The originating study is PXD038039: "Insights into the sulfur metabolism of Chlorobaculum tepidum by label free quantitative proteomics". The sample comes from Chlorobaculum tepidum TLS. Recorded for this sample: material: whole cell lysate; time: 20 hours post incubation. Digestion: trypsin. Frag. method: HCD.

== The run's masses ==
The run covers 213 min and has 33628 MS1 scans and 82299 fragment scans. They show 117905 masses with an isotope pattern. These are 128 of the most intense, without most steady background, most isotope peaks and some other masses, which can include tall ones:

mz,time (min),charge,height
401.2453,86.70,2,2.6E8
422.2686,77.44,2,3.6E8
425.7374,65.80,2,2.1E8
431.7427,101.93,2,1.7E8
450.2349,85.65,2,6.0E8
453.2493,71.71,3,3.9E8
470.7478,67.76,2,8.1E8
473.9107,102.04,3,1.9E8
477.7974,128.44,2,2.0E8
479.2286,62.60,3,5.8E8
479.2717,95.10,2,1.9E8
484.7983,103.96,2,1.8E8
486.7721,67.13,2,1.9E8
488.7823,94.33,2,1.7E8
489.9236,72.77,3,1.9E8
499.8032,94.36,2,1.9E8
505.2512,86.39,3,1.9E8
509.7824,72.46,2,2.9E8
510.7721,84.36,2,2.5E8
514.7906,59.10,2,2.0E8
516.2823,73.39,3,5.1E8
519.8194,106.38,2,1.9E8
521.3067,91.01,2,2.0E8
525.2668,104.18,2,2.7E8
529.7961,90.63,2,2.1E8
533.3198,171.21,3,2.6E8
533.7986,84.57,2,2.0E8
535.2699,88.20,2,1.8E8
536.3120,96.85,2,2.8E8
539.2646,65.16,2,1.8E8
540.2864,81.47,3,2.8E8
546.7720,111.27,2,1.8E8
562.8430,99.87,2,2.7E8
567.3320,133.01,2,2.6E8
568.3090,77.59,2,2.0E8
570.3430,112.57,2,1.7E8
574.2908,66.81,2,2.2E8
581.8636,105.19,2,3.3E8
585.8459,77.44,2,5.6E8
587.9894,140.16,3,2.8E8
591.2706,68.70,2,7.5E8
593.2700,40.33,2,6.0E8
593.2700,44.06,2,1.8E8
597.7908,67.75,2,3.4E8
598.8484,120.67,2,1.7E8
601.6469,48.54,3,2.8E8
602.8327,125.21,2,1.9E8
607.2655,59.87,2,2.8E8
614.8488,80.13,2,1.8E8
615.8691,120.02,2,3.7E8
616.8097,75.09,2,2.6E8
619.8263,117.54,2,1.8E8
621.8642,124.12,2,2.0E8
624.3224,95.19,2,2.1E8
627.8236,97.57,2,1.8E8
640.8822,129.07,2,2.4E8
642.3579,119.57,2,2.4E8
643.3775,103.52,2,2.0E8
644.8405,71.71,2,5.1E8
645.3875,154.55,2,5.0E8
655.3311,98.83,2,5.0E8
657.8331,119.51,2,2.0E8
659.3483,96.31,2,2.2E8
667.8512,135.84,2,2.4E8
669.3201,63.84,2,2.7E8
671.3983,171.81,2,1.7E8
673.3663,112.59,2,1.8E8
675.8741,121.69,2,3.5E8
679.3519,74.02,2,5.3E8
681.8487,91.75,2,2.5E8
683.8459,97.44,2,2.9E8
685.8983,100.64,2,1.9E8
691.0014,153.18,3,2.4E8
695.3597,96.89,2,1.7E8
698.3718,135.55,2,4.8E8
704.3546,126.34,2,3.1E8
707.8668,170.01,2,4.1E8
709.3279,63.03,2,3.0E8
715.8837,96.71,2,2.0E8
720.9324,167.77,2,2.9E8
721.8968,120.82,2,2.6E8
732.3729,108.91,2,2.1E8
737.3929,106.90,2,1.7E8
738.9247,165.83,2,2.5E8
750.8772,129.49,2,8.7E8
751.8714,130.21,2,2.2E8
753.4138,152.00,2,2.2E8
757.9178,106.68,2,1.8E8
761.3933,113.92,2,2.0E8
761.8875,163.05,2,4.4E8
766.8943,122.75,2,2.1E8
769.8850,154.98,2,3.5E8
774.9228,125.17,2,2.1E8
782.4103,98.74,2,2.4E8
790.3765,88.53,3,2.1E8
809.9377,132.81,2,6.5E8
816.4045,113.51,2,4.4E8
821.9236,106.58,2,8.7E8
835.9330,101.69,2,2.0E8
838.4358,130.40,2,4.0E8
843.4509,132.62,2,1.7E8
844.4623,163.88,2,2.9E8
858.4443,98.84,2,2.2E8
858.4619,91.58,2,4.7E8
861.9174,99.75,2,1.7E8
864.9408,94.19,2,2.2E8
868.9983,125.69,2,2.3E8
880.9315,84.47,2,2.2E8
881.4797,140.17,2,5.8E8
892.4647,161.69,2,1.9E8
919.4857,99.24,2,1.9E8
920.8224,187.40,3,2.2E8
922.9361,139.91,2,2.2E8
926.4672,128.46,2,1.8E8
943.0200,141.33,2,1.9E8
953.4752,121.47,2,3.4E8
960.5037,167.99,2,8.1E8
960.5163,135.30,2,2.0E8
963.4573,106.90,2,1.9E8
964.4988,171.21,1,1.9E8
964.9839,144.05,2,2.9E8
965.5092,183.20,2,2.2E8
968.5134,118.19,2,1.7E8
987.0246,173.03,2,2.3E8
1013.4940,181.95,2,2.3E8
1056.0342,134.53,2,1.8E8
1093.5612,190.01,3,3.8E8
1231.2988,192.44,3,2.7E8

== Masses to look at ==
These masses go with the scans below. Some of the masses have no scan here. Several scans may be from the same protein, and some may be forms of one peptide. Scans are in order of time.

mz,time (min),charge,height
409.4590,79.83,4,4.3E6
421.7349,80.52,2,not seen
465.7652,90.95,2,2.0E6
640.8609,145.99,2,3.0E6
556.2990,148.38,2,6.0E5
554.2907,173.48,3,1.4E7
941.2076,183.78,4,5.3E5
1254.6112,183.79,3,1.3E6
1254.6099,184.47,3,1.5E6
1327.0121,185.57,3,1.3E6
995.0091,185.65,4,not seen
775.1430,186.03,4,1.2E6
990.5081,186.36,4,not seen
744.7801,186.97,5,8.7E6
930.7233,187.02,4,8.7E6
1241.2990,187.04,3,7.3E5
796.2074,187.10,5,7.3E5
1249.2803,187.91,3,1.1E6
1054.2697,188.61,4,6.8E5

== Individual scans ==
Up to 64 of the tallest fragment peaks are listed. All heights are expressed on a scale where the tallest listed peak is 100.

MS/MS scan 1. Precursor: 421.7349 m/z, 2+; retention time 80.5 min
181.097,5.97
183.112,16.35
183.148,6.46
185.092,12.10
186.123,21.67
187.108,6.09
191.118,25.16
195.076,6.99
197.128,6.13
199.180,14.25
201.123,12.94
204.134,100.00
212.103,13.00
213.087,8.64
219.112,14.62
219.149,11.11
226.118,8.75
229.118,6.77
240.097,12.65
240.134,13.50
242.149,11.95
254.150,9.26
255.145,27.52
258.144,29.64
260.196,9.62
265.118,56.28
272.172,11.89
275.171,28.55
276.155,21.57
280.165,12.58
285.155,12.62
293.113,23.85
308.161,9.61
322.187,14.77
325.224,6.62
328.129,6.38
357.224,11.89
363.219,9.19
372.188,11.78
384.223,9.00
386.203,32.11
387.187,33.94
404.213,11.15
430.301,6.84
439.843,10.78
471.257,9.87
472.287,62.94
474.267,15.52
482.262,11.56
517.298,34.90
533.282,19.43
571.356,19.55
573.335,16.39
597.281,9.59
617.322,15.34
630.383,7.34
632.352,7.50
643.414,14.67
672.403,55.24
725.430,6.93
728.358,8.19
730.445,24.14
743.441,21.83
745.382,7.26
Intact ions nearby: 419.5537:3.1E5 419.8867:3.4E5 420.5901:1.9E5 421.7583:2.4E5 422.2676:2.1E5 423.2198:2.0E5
Ion assignments: 276.155 -> y2; 404.213 -> y3; 517.298 -> y4; 630.383 -> y5; 213.087 -> b2; 258.144 -> y2-H2O; 386.203 -> y3-H2O; 387.187 -> y3-NH3; 195.076 -> b2-H2O; 308.161 -> b3-H2O; 185.092 -> a2
Assignment: (pyro)-QTLLQEK (prob. 0.99)
Protein: Uncharacterized protein (CT2131, Q8KAM5)
Likely also present: VATVSLPR [z=2] - 272.172 -> y2; 472.287 -> y4; 571.356 -> y5; 672.403 -> y6; 743.441 -> y7

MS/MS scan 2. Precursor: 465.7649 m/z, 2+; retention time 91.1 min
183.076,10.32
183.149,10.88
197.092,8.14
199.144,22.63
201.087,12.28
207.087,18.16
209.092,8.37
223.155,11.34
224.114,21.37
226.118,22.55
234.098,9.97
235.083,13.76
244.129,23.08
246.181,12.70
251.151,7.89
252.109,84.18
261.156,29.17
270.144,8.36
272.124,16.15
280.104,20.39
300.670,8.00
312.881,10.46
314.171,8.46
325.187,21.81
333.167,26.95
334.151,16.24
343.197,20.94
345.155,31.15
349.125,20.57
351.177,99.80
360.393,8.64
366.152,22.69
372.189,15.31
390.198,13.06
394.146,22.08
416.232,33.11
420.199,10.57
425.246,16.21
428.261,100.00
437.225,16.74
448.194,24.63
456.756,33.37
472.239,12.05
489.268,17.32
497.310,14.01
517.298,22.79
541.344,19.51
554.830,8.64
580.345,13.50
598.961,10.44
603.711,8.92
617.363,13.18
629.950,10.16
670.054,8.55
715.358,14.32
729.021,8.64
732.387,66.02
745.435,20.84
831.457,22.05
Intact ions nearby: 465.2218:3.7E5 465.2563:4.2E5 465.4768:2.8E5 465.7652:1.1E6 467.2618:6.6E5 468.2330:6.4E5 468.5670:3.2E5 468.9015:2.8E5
Ion assignments: no assignments
Assignment: not identified

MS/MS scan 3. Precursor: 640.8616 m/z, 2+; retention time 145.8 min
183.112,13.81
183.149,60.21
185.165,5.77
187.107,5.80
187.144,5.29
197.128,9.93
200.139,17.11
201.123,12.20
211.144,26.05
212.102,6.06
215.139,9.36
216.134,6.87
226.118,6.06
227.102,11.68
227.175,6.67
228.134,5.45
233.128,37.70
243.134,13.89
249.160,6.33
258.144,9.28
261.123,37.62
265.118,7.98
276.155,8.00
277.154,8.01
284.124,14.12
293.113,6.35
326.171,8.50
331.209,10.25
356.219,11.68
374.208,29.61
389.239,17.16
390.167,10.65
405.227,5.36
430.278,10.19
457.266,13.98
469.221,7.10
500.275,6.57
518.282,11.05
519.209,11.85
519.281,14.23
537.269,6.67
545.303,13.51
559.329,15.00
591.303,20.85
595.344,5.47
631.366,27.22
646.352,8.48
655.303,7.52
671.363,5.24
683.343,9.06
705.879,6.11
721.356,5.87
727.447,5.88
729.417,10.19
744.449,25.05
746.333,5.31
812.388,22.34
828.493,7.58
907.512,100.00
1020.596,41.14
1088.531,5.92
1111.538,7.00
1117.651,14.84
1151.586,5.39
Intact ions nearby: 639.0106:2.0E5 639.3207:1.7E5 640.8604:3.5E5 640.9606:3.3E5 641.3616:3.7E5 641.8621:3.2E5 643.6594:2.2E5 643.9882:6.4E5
Ion assignments: 276.155 -> y2; 389.239 -> y3; 518.282 -> y4; 631.366 -> y5; 744.449 -> y6; 907.512 -> y7; 1020.596 -> y8; 1117.651 -> y9; 559.329 -> y9++; 261.123 -> b2; 374.208 -> b3; 537.269 -> b4; 258.144 -> y2-H2O; 500.275 -> y4-H2O; 233.128 -> a2; 183.149 -> PI-CO internal; 211.144 -> PI internal; 215.139 -> LE-CO internal; 227.175 -> IL internal; 243.134 -> LE internal; 249.160 -> IY-CO internal; 277.154 -> IY internal; 356.219 -> ILE internal; 519.281 -> YILE internal; 729.417 -> PIYILE internal
Assignment: YPIYILELEK (prob. 0.99)
Protein: Uncharacterized protein (CT2131, Q8KAM5)

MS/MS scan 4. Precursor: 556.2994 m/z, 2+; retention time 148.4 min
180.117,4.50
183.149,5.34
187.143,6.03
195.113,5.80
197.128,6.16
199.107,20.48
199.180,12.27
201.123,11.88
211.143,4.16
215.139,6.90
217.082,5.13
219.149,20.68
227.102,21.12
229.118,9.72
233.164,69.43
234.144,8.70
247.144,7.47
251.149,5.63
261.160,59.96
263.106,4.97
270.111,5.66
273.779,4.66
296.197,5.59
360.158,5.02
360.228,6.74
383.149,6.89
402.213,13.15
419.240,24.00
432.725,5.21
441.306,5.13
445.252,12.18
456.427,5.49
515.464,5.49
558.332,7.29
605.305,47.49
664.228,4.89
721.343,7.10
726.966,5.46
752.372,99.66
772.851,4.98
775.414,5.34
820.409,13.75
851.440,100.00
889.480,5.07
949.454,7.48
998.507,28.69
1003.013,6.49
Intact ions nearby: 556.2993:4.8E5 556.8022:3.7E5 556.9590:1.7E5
Ion assignments: 419.240 -> y3; 605.305 -> y5; 752.372 -> y6; 851.440 -> y7; 998.507 -> y8; 261.160 -> b2; 360.228 -> b3; 402.213 -> y3-NH3; 233.164 -> a2; 199.107 -> EP-CO internal; 219.149 -> FV-CO internal; 227.102 -> EP internal; 247.144 -> FV internal
Assignment: IFVFGEPFR (prob. 0.99)
Protein: DUF2278 family protein (CT1868, Q8KBC1)

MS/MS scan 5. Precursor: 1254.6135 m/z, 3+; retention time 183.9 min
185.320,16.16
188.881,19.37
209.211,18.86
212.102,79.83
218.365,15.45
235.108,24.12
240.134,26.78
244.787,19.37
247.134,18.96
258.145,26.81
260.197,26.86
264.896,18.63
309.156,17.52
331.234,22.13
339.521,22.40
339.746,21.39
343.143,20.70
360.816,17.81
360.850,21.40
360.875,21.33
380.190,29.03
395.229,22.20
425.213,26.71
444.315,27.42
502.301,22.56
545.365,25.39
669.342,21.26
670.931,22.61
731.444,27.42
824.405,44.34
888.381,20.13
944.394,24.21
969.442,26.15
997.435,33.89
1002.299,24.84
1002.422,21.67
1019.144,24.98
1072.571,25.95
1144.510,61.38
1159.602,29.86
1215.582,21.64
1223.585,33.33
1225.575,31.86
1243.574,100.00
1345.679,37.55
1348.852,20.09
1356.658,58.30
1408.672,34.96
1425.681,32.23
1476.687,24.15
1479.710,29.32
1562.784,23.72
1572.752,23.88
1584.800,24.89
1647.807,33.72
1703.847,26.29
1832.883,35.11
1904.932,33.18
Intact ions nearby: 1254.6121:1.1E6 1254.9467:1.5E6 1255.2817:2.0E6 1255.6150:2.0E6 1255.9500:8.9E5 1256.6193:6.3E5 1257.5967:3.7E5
Ion assignments: 260.197 -> y2; 331.234 -> y3; 444.315 -> y4; 545.365 -> y5; 731.444 -> y6; 1223.585 -> y10; 1408.672 -> y12; 1479.710 -> y13; 1647.807 -> y15; 824.405 -> y15++; 258.145 -> b3; 997.435 -> b10; 1144.510 -> b11; 1243.574 -> b12; 1356.658 -> b13; 1703.847 -> b16; 1832.883 -> b17; 1072.571 -> y9-CH4SO; 1159.602 -> y10-CH4SO; 240.134 -> b3-H2O; 1225.575 -> b12-H2O; 1425.681 -> b14-H2O; 1572.752 -> b15-H2O; 969.442 -> a10; 1215.582 -> a12; 212.102 -> PN internal; 235.108 -> SF internal; 309.156 -> PNP internal; 380.190 -> APNP internal; 425.213 -> PAANA internal
Assignment: SIGVAEMDGHFVISFLEAPNPAANASM(ox)EEWTLALK (prob. 0.90)
Protein: Uncharacterized protein (CT2131, Q8KAM5)

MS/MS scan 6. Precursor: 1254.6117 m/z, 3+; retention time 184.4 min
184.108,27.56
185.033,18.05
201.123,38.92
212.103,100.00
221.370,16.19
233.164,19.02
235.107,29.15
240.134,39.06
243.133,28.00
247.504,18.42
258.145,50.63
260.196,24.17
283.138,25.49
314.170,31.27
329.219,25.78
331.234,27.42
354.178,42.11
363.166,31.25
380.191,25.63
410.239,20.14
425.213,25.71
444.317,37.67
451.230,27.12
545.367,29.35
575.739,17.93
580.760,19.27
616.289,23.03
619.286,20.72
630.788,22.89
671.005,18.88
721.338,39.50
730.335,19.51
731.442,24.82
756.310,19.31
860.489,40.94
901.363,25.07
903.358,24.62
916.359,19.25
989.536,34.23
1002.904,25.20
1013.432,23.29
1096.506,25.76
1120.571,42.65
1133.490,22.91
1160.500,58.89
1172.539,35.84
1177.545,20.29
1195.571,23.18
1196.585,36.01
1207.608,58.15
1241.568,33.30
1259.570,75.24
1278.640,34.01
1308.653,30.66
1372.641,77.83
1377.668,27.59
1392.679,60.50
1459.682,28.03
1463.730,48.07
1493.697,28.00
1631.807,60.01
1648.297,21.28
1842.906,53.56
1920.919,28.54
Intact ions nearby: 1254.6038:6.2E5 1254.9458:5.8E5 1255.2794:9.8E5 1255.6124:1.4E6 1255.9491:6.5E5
Same precursor as scan 5. A modification may sit on another residue here, which would move the fragments between the two sites. The peaks in common include that scan's b3, y2, y3, y4, y5 and y6.
Ion assignments: 260.196 -> y2; 331.234 -> y3; 444.317 -> y4; 545.367 -> y5; 731.442 -> y6; 860.489 -> y7; 989.536 -> y8; 1120.571 -> y9; 1207.608 -> y10; 1278.640 -> y11; 1392.679 -> y12; 1463.730 -> y13; 1631.807 -> y15; 1842.906 -> y17; 1195.571 -> y22++; 201.123 -> b2; 258.145 -> b3; 1013.432 -> b10; 1160.500 -> b11; 580.760 -> b11++; 1259.570 -> b12; 1372.641 -> b13; 1459.682 -> b14; 240.134 -> b3-H2O; 410.239 -> b5-H2O; 1096.506 -> b11-CH4SO; 1241.568 -> b12-H2O; 1308.653 -> b13-CH4SO; 721.338 -> b14-H2O++; 184.108 -> PN-CO internal; 212.103 -> PN internal; 235.107 -> SF internal; 243.133 -> LE internal; 283.138 -> APN internal; 314.170 -> LEA internal; 354.178 -> NPAA internal; 380.191 -> APNP internal; 425.213 -> PAANA internal; 451.230 -> PNPAA internal
Assignment: SIGVAEM(ox)DGHFVISFLEAPNPAANASMEEWTLALK (prob. 0.99)
Protein: Uncharacterized protein (CT2131, Q8KAM5)

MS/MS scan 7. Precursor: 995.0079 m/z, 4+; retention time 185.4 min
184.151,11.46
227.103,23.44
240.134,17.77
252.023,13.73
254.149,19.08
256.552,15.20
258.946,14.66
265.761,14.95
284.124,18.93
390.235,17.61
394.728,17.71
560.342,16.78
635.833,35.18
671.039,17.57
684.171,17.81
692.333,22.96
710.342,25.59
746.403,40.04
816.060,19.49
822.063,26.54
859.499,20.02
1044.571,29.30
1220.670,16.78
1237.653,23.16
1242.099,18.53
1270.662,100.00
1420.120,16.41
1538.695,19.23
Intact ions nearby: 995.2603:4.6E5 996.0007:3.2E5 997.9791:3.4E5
Ion assignments: 390.235 -> y4; 560.342 -> y6; 746.403 -> y8; 859.499 -> y9; 1044.571 -> y11; 1270.662 -> y13; 635.833 -> y13++; 710.342 -> b6; 1237.653 -> b11; 240.134 -> b2-H2O; 692.333 -> b6-H2O; 227.103 -> PE internal; 284.124 -> PEG internal
Assignment: EKVESHPFAVLIGEFDHYGHTSLLPEGQIGEGITAAK (prob. 0.60)
Protein: Uncharacterized protein (CT2131, Q8KAM5), if the peptide is right

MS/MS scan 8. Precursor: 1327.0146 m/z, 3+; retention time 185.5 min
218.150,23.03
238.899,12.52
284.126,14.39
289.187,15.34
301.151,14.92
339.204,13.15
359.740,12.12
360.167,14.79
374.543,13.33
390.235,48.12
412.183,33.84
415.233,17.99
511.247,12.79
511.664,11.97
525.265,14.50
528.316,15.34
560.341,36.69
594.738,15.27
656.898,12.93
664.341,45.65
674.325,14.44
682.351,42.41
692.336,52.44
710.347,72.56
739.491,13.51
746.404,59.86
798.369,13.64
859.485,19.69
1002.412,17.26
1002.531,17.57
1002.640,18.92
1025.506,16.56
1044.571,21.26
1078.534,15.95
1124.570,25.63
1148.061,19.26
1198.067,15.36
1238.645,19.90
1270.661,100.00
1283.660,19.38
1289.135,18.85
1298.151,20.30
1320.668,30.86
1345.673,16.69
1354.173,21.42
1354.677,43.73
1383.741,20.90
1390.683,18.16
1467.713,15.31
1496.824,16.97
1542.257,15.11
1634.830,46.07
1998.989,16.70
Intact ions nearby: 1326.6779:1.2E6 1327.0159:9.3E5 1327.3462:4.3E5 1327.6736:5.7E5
Ion assignments: 218.150 -> y2; 289.187 -> y3; 390.235 -> y4; 560.341 -> y6; 746.404 -> y8; 859.485 -> y9; 1044.571 -> y11; 1270.661 -> y13; 1383.741 -> y14; 1496.824 -> y15; 710.347 -> b6; 1025.506 -> b9; 1124.570 -> b10; 1078.534 -> b19++; 1354.173 -> b24++; 339.204 -> b3-H2O; 692.336 -> b6-H2O; 1289.135 -> b23-NH3++; 1345.673 -> b24-NH3++; 682.351 -> a6; 1320.668 -> parent-NH3+++; 284.126 -> PEG internal; 412.183 -> PEGQ internal; 415.233 -> PFAV internal; 525.265 -> PEGQI internal; 528.316 -> PFAVL internal; 1354.677 -> b24++ 13C
Assignment: EKVESHPFAVLIGEFDHYGHTSLLPEGQIGEGITAAK via the M+2 peak (prob. 0.90)
Protein: Uncharacterized protein (CT2131, Q8KAM5)

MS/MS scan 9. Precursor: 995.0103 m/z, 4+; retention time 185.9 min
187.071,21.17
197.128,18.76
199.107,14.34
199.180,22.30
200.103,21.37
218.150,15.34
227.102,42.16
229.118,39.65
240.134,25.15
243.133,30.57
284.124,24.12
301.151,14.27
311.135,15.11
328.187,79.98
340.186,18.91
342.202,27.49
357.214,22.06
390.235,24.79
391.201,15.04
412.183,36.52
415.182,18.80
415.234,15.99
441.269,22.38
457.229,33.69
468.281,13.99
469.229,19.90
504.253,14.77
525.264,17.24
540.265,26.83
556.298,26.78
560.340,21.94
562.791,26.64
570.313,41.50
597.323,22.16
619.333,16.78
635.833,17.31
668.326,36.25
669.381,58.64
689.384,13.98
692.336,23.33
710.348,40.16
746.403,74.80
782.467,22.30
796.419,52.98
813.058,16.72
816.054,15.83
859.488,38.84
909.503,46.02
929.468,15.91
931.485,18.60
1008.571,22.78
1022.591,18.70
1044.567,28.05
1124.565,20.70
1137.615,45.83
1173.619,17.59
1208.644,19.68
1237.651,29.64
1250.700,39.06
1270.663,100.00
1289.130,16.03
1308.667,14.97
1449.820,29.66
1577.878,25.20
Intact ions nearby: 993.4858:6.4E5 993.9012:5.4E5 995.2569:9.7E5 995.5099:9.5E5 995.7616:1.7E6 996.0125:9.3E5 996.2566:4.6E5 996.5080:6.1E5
Ion assignments: 218.150 -> y2; 390.235 -> y4; 560.340 -> y6; 689.384 -> y7; 746.403 -> y8; 859.488 -> y9; 1044.567 -> y11; 1173.619 -> y12; 1270.663 -> y13; 635.833 -> y13++; 357.214 -> b3; 710.348 -> b6; 1124.565 -> b10; 562.791 -> b10++; 1237.651 -> b11; 619.333 -> b11++; 931.485 -> y19-NH3++; 240.134 -> b2-H2O; 340.186 -> b3-NH3; 469.229 -> b4-NH3; 692.336 -> b6-H2O; 504.253 -> b9-H2O++; 1289.130 -> b23-NH3++; 284.124 -> PEG internal; 412.183 -> PEGQ internal; 415.234 -> PFAV internal; 525.264 -> PEGQI internal
Assignment: EKVESHPFAVLIGEFDHYGHTSLLPEGQIGEGITAAK (prob. 0.90)
Protein: Uncharacterized protein (CT2131, Q8KAM5)

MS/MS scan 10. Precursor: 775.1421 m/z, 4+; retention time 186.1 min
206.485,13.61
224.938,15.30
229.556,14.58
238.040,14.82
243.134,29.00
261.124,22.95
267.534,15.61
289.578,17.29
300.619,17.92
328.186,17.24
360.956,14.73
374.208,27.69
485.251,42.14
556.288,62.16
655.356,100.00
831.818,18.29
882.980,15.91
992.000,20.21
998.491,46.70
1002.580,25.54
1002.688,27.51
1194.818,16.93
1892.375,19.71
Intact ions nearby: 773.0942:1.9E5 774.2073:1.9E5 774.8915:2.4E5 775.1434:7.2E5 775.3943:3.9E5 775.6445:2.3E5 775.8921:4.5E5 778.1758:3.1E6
Ion assignments: 485.251 -> y3; 556.288 -> y4; 655.356 -> y5; 328.186 -> y5++; 998.491 -> y8; 261.124 -> b2; 374.208 -> b3; 243.134 -> LE internal
Assignment: YPIYILELEKEETSFGSVDDIVAYFR via the M+1 peak (prob. 0.60)
Protein: Uncharacterized protein (CT2131, Q8KAM5), if the peptide is right

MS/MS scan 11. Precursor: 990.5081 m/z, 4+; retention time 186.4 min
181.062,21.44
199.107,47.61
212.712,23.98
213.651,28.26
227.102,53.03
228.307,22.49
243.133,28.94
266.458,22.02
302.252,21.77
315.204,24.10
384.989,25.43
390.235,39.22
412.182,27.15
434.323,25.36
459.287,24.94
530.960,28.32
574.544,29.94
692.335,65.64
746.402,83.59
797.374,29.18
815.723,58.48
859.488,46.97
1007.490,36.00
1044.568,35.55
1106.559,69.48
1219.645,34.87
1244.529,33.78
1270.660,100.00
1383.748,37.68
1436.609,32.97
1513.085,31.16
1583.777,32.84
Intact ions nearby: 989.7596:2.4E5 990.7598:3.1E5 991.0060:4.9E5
Ion assignments: no assignments
Assignment: no peptide assigned

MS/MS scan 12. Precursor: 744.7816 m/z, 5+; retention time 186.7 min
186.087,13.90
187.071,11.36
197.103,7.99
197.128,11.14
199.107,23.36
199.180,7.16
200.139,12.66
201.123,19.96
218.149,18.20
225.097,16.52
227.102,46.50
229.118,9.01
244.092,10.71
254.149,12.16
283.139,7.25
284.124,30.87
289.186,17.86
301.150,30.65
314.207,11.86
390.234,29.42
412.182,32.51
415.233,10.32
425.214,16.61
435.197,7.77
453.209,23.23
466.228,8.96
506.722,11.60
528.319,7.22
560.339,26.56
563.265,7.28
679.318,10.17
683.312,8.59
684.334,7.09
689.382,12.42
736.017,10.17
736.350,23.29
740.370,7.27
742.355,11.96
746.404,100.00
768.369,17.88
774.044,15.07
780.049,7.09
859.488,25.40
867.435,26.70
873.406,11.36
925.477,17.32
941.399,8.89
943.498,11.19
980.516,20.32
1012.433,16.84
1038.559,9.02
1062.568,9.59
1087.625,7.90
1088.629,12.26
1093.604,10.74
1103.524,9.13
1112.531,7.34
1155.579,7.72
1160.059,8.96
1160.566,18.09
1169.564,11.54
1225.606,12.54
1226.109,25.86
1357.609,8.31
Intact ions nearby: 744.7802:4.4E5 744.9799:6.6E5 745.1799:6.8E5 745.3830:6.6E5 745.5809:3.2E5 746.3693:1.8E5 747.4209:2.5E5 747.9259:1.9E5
Compared with scan 9, the neutral mass is about 257.14 Da lighter. Recurring here: scan 9's y2, y4, y6, y7, y8 and y9. Moved by the same mass: that scan's b6 to 453.209 (b4 here), b10 to 867.435 (b8 here), b11 to 980.516 (b9 here).
Ion assignments: 218.149 -> y2; 289.186 -> y3; 390.234 -> y4; 560.339 -> y6; 689.382 -> y7; 746.404 -> y8; 859.488 -> y9; 229.118 -> b2; 453.209 -> b4; 768.369 -> b7; 867.435 -> b8; 980.516 -> b9; 1093.604 -> b10; 1112.531 -> b20++; 1225.606 -> b22++; 200.139 -> y2-H2O; 435.197 -> b4-H2O; 425.214 -> b8-H2O++; 1103.524 -> b20-H2O++; 1160.059 -> b21-H2O++; 201.123 -> a2; 740.370 -> a7; 186.087 -> GQ internal; 187.071 -> GE internal; 197.103 -> SH-CO internal; 199.107 -> PE-CO internal; 225.097 -> SH internal; 227.102 -> PE internal; 244.092 -> GEG internal; 284.124 -> PEG internal; 314.207 -> SLL internal; 412.182 -> PEGQ internal; 415.233 -> PFAV internal; 528.319 -> PFAVL internal; 1160.566 -> b21-H2O++ 13C; 1226.109 -> b22++ 13C
Assignment: VESHPFAVLIGEFDHYGHTSLLPEGQIGEGITAAK (prob. 0.90)
Protein: Uncharacterized protein (CT2131, Q8KAM5)
Likely also present: HADVPYEEALALGALAFFGDK [z=3] - 466.228 -> y4; 683.312 -> b6; 684.334 -> y6; 925.477 -> y9; 941.399 -> b8; 1012.433 -> b9; 1038.559 -> y10

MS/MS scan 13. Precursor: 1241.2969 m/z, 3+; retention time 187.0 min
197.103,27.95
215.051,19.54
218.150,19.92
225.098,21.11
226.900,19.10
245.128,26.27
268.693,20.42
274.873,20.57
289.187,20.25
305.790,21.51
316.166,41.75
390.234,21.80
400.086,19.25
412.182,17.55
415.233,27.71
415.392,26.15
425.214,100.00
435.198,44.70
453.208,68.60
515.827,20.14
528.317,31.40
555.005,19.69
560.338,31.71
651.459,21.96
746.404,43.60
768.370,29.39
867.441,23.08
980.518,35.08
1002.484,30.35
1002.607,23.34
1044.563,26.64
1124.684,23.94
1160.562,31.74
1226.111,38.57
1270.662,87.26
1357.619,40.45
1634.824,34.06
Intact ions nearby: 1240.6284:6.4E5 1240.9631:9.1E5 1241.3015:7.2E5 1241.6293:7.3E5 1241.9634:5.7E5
Ion assignments: 218.150 -> y2; 289.187 -> y3; 390.234 -> y4; 560.338 -> y6; 746.404 -> y8; 1044.563 -> y11; 1270.662 -> y13; 453.208 -> b4; 768.370 -> b7; 867.441 -> b8; 980.518 -> b9; 435.198 -> b4-H2O; 425.214 -> b8-H2O++; 197.103 -> SH-CO internal; 225.098 -> SH internal; 245.128 -> PF internal; 316.166 -> PFA internal; 412.182 -> PEGQ internal; 415.233 -> PFAV internal; 528.317 -> PFAVL internal
Assignment: VESHPFAVLIGEFDHYGHTSLLPEGQIGEGITAAK via the M+2 peak (prob. 0.90)
Protein: Uncharacterized protein (CT2131, Q8KAM5)

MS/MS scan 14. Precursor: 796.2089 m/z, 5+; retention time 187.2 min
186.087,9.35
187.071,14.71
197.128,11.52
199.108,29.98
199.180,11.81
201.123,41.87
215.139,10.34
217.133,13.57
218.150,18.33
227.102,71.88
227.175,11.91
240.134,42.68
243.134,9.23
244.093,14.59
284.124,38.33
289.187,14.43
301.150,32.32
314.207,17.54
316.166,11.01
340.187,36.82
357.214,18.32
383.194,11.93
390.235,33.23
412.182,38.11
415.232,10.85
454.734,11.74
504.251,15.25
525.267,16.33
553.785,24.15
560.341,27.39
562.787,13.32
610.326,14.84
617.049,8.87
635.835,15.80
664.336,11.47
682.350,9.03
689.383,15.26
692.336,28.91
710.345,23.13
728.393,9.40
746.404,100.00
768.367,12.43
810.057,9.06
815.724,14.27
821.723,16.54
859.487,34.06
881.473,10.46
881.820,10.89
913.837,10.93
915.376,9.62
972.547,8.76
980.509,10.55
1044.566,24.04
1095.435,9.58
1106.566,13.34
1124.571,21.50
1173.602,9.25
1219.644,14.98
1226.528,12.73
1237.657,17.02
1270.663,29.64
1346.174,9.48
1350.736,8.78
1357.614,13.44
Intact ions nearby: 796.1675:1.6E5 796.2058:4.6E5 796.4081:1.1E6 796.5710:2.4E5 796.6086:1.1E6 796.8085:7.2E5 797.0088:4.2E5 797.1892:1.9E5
Same neutral mass as scan 9, at another charge. The peaks in common include scan 9's y6, y7, y8, y9, y11, y12, y13 and y13++.
Ion assignments: 218.150 -> y2; 289.187 -> y3; 390.235 -> y4; 560.341 -> y6; 689.383 -> y7; 746.404 -> y8; 859.487 -> y9; 1044.566 -> y11; 1173.602 -> y12; 1270.663 -> y13; 635.835 -> y13++; 357.214 -> b3; 710.345 -> b6; 1124.571 -> b10; 562.787 -> b10++; 1237.657 -> b11; 1350.736 -> b12; 201.123 -> y2-NH3; 728.393 -> y8-H2O; 240.134 -> b2-H2O; 340.187 -> b3-NH3; 692.336 -> b6-H2O; 504.251 -> b9-H2O++; 1106.566 -> b10-H2O; 553.785 -> b10-H2O++; 1219.644 -> b11-H2O; 610.326 -> b11-H2O++; 682.350 -> a6; 186.087 -> GQ internal; 187.071 -> GE internal; 197.128 -> IT-H2O internal; 199.108 -> PE-CO internal; 199.180 -> LI-CO internal; 215.139 -> IT internal; 227.102 -> PE internal; 227.175 -> LI internal; 244.093 -> GEG internal; 284.124 -> PEG internal; 314.207 -> SLL internal; 316.166 -> PFA internal; 412.182 -> PEGQ internal; 415.232 -> PFAV internal; 525.267 -> PEGQI internal
Assignment: EKVESHPFAVLIGEFDHYGHTSLLPEGQIGEGITAAK (prob. 0.90)
Protein: Uncharacterized protein (CT2131, Q8KAM5)

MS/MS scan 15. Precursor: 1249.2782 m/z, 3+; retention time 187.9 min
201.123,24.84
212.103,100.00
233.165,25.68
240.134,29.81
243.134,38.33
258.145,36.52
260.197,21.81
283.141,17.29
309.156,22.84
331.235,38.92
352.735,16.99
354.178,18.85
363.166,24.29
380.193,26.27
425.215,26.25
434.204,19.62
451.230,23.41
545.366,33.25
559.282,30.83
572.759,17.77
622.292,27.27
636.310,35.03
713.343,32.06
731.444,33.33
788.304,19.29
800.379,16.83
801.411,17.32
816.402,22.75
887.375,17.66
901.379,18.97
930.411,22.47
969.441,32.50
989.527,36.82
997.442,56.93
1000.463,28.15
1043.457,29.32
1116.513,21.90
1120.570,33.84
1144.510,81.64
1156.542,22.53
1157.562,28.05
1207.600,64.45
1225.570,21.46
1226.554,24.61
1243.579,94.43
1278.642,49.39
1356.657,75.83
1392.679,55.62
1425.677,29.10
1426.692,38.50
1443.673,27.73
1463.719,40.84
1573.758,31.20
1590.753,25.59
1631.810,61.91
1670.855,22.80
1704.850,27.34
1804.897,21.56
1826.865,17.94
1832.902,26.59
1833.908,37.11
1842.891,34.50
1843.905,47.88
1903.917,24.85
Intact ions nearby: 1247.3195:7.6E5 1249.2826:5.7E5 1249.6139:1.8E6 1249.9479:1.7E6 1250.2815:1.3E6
Against scan 6, this peptide measures about 16.00 Da lighter. The peaks in common include scan 6's y8, y9, y10, y11, y12, y13, y15 and y17. Shifted by that mass, divided by the ion's charge: that scan's b10 to 997.442, b11 to 1144.510, b11++ to 572.759, b12 to 1243.579, b13 to 1356.657.
Ion assignments: 260.197 -> y2; 331.235 -> y3; 545.366 -> y5; 731.444 -> y6; 989.527 -> y8; 1120.570 -> y9; 1207.600 -> y10; 1278.642 -> y11; 1392.679 -> y12; 1463.719 -> y13; 1631.810 -> y15; 816.402 -> y15++; 1842.891 -> y17; 201.123 -> b2; 258.145 -> b3; 997.442 -> b10; 1144.510 -> b11; 572.759 -> b11++; 1243.579 -> b12; 622.292 -> b12++; 1356.657 -> b13; 1590.753 -> b15; 1832.902 -> b17; 1903.917 -> b18; 240.134 -> b3-H2O; 1225.570 -> b12-H2O; 1425.677 -> b14-H2O; 713.343 -> b14-H2O++; 969.441 -> a10; 1116.513 -> a11; 1804.897 -> a17; 212.103 -> PN internal; 243.134 -> LE internal; 283.141 -> APN internal; 309.156 -> PNP internal; 354.178 -> NPAA internal; 380.193 -> APNP internal; 425.215 -> PAANA internal; 451.230 -> PNPAA internal; 1426.692 -> b14-H2O 13C; 1833.908 -> b17 13C; 1843.905 -> y17 13C
Assignment: SIGVAEMDGHFVISFLEAPNPAANASMEEWTLALK (prob. 0.99)
Protein: Uncharacterized protein (CT2131, Q8KAM5)

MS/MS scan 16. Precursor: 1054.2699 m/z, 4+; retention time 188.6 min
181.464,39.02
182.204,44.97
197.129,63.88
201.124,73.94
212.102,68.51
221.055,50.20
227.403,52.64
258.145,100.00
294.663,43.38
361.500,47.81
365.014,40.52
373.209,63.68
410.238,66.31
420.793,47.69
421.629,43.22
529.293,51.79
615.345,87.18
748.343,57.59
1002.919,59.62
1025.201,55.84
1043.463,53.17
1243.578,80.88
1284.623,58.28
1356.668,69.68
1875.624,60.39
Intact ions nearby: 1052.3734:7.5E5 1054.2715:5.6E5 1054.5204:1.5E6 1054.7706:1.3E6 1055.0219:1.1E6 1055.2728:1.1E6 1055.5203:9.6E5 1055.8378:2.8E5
Against scan 15, this peptide measures about 468.24 Da heavier. The peaks in common include that scan's b2, b3, b12 and b13.
Ion assignments: 373.209 -> y4; 615.345 -> y6; 201.124 -> b2; 258.145 -> b3; 1243.578 -> b12; 1356.668 -> b13; 410.238 -> b5-H2O
Assignment: SIGVAEMDGHFVISFLEAPNPAANASMEEWTLALKNPVSA (prob. 0.60)
Protein: Uncharacterized protein (CT2131, Q8KAM5), if the peptide is right

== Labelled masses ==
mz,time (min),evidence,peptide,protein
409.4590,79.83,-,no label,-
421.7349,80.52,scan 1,(pyro)-QTLLQEK,Uncharacterized protein (Q8KAM5)
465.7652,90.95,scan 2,no label,-
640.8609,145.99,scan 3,YPIYILELEK,Uncharacterized protein (Q8KAM5)
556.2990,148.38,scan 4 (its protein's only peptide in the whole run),IFVFGEPFR,DUF2278 family protein (Q8KBC1) (rests on one peptide)
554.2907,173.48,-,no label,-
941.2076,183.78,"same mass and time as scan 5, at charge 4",SIGVAEMDGHFVISFLEAPNPAANASM(ox)EEWTLALK,Uncharacterized protein (Q8KAM5)
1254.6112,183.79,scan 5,SIGVAEMDGHFVISFLEAPNPAANASM(ox)EEWTLALK,Uncharacterized protein (Q8KAM5)
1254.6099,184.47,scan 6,SIGVAEM(ox)DGHFVISFLEAPNPAANASMEEWTLALK,Uncharacterized protein (Q8KAM5)
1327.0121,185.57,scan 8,EKVESHPFAVLIGEFDHYGHTSLLPEGQIGEGITAAK via the M+2 peak,Uncharacterized protein (Q8KAM5)
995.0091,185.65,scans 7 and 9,EKVESHPFAVLIGEFDHYGHTSLLPEGQIGEGITAAK,Uncharacterized protein (Q8KAM5)
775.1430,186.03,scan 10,YPIYILELEKEETSFGSVDDIVAYFR via the M+1 peak (uncertain),"Uncharacterized protein (Q8KAM5), if the peptide is right"
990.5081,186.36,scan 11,no label,-
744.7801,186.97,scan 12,VESHPFAVLIGEFDHYGHTSLLPEGQIGEGITAAK,Uncharacterized protein (Q8KAM5)
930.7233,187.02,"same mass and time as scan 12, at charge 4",VESHPFAVLIGEFDHYGHTSLLPEGQIGEGITAAK,Uncharacterized protein (Q8KAM5)
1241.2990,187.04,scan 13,VESHPFAVLIGEFDHYGHTSLLPEGQIGEGITAAK via the M+2 peak,Uncharacterized protein (Q8KAM5)
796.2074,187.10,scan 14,EKVESHPFAVLIGEFDHYGHTSLLPEGQIGEGITAAK,Uncharacterized protein (Q8KAM5)
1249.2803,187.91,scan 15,SIGVAEMDGHFVISFLEAPNPAANASMEEWTLALK,Uncharacterized protein (Q8KAM5)
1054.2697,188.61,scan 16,SIGVAEMDGHFVISFLEAPNPAANASMEEWTLALKNPVSA (uncertain),"Uncharacterized protein (Q8KAM5), if the peptide is right"

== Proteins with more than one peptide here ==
- Scans 1, 3, 5, 6, 8, 9, 12, 13, 14 and 15: 5 peptides of Uncharacterized protein (CT2131, Q8KAM5). These scans cover residues 18-34, 51-87 and 109-143 of its 148 residues. Scans 7, 10 and 16 may belong here too.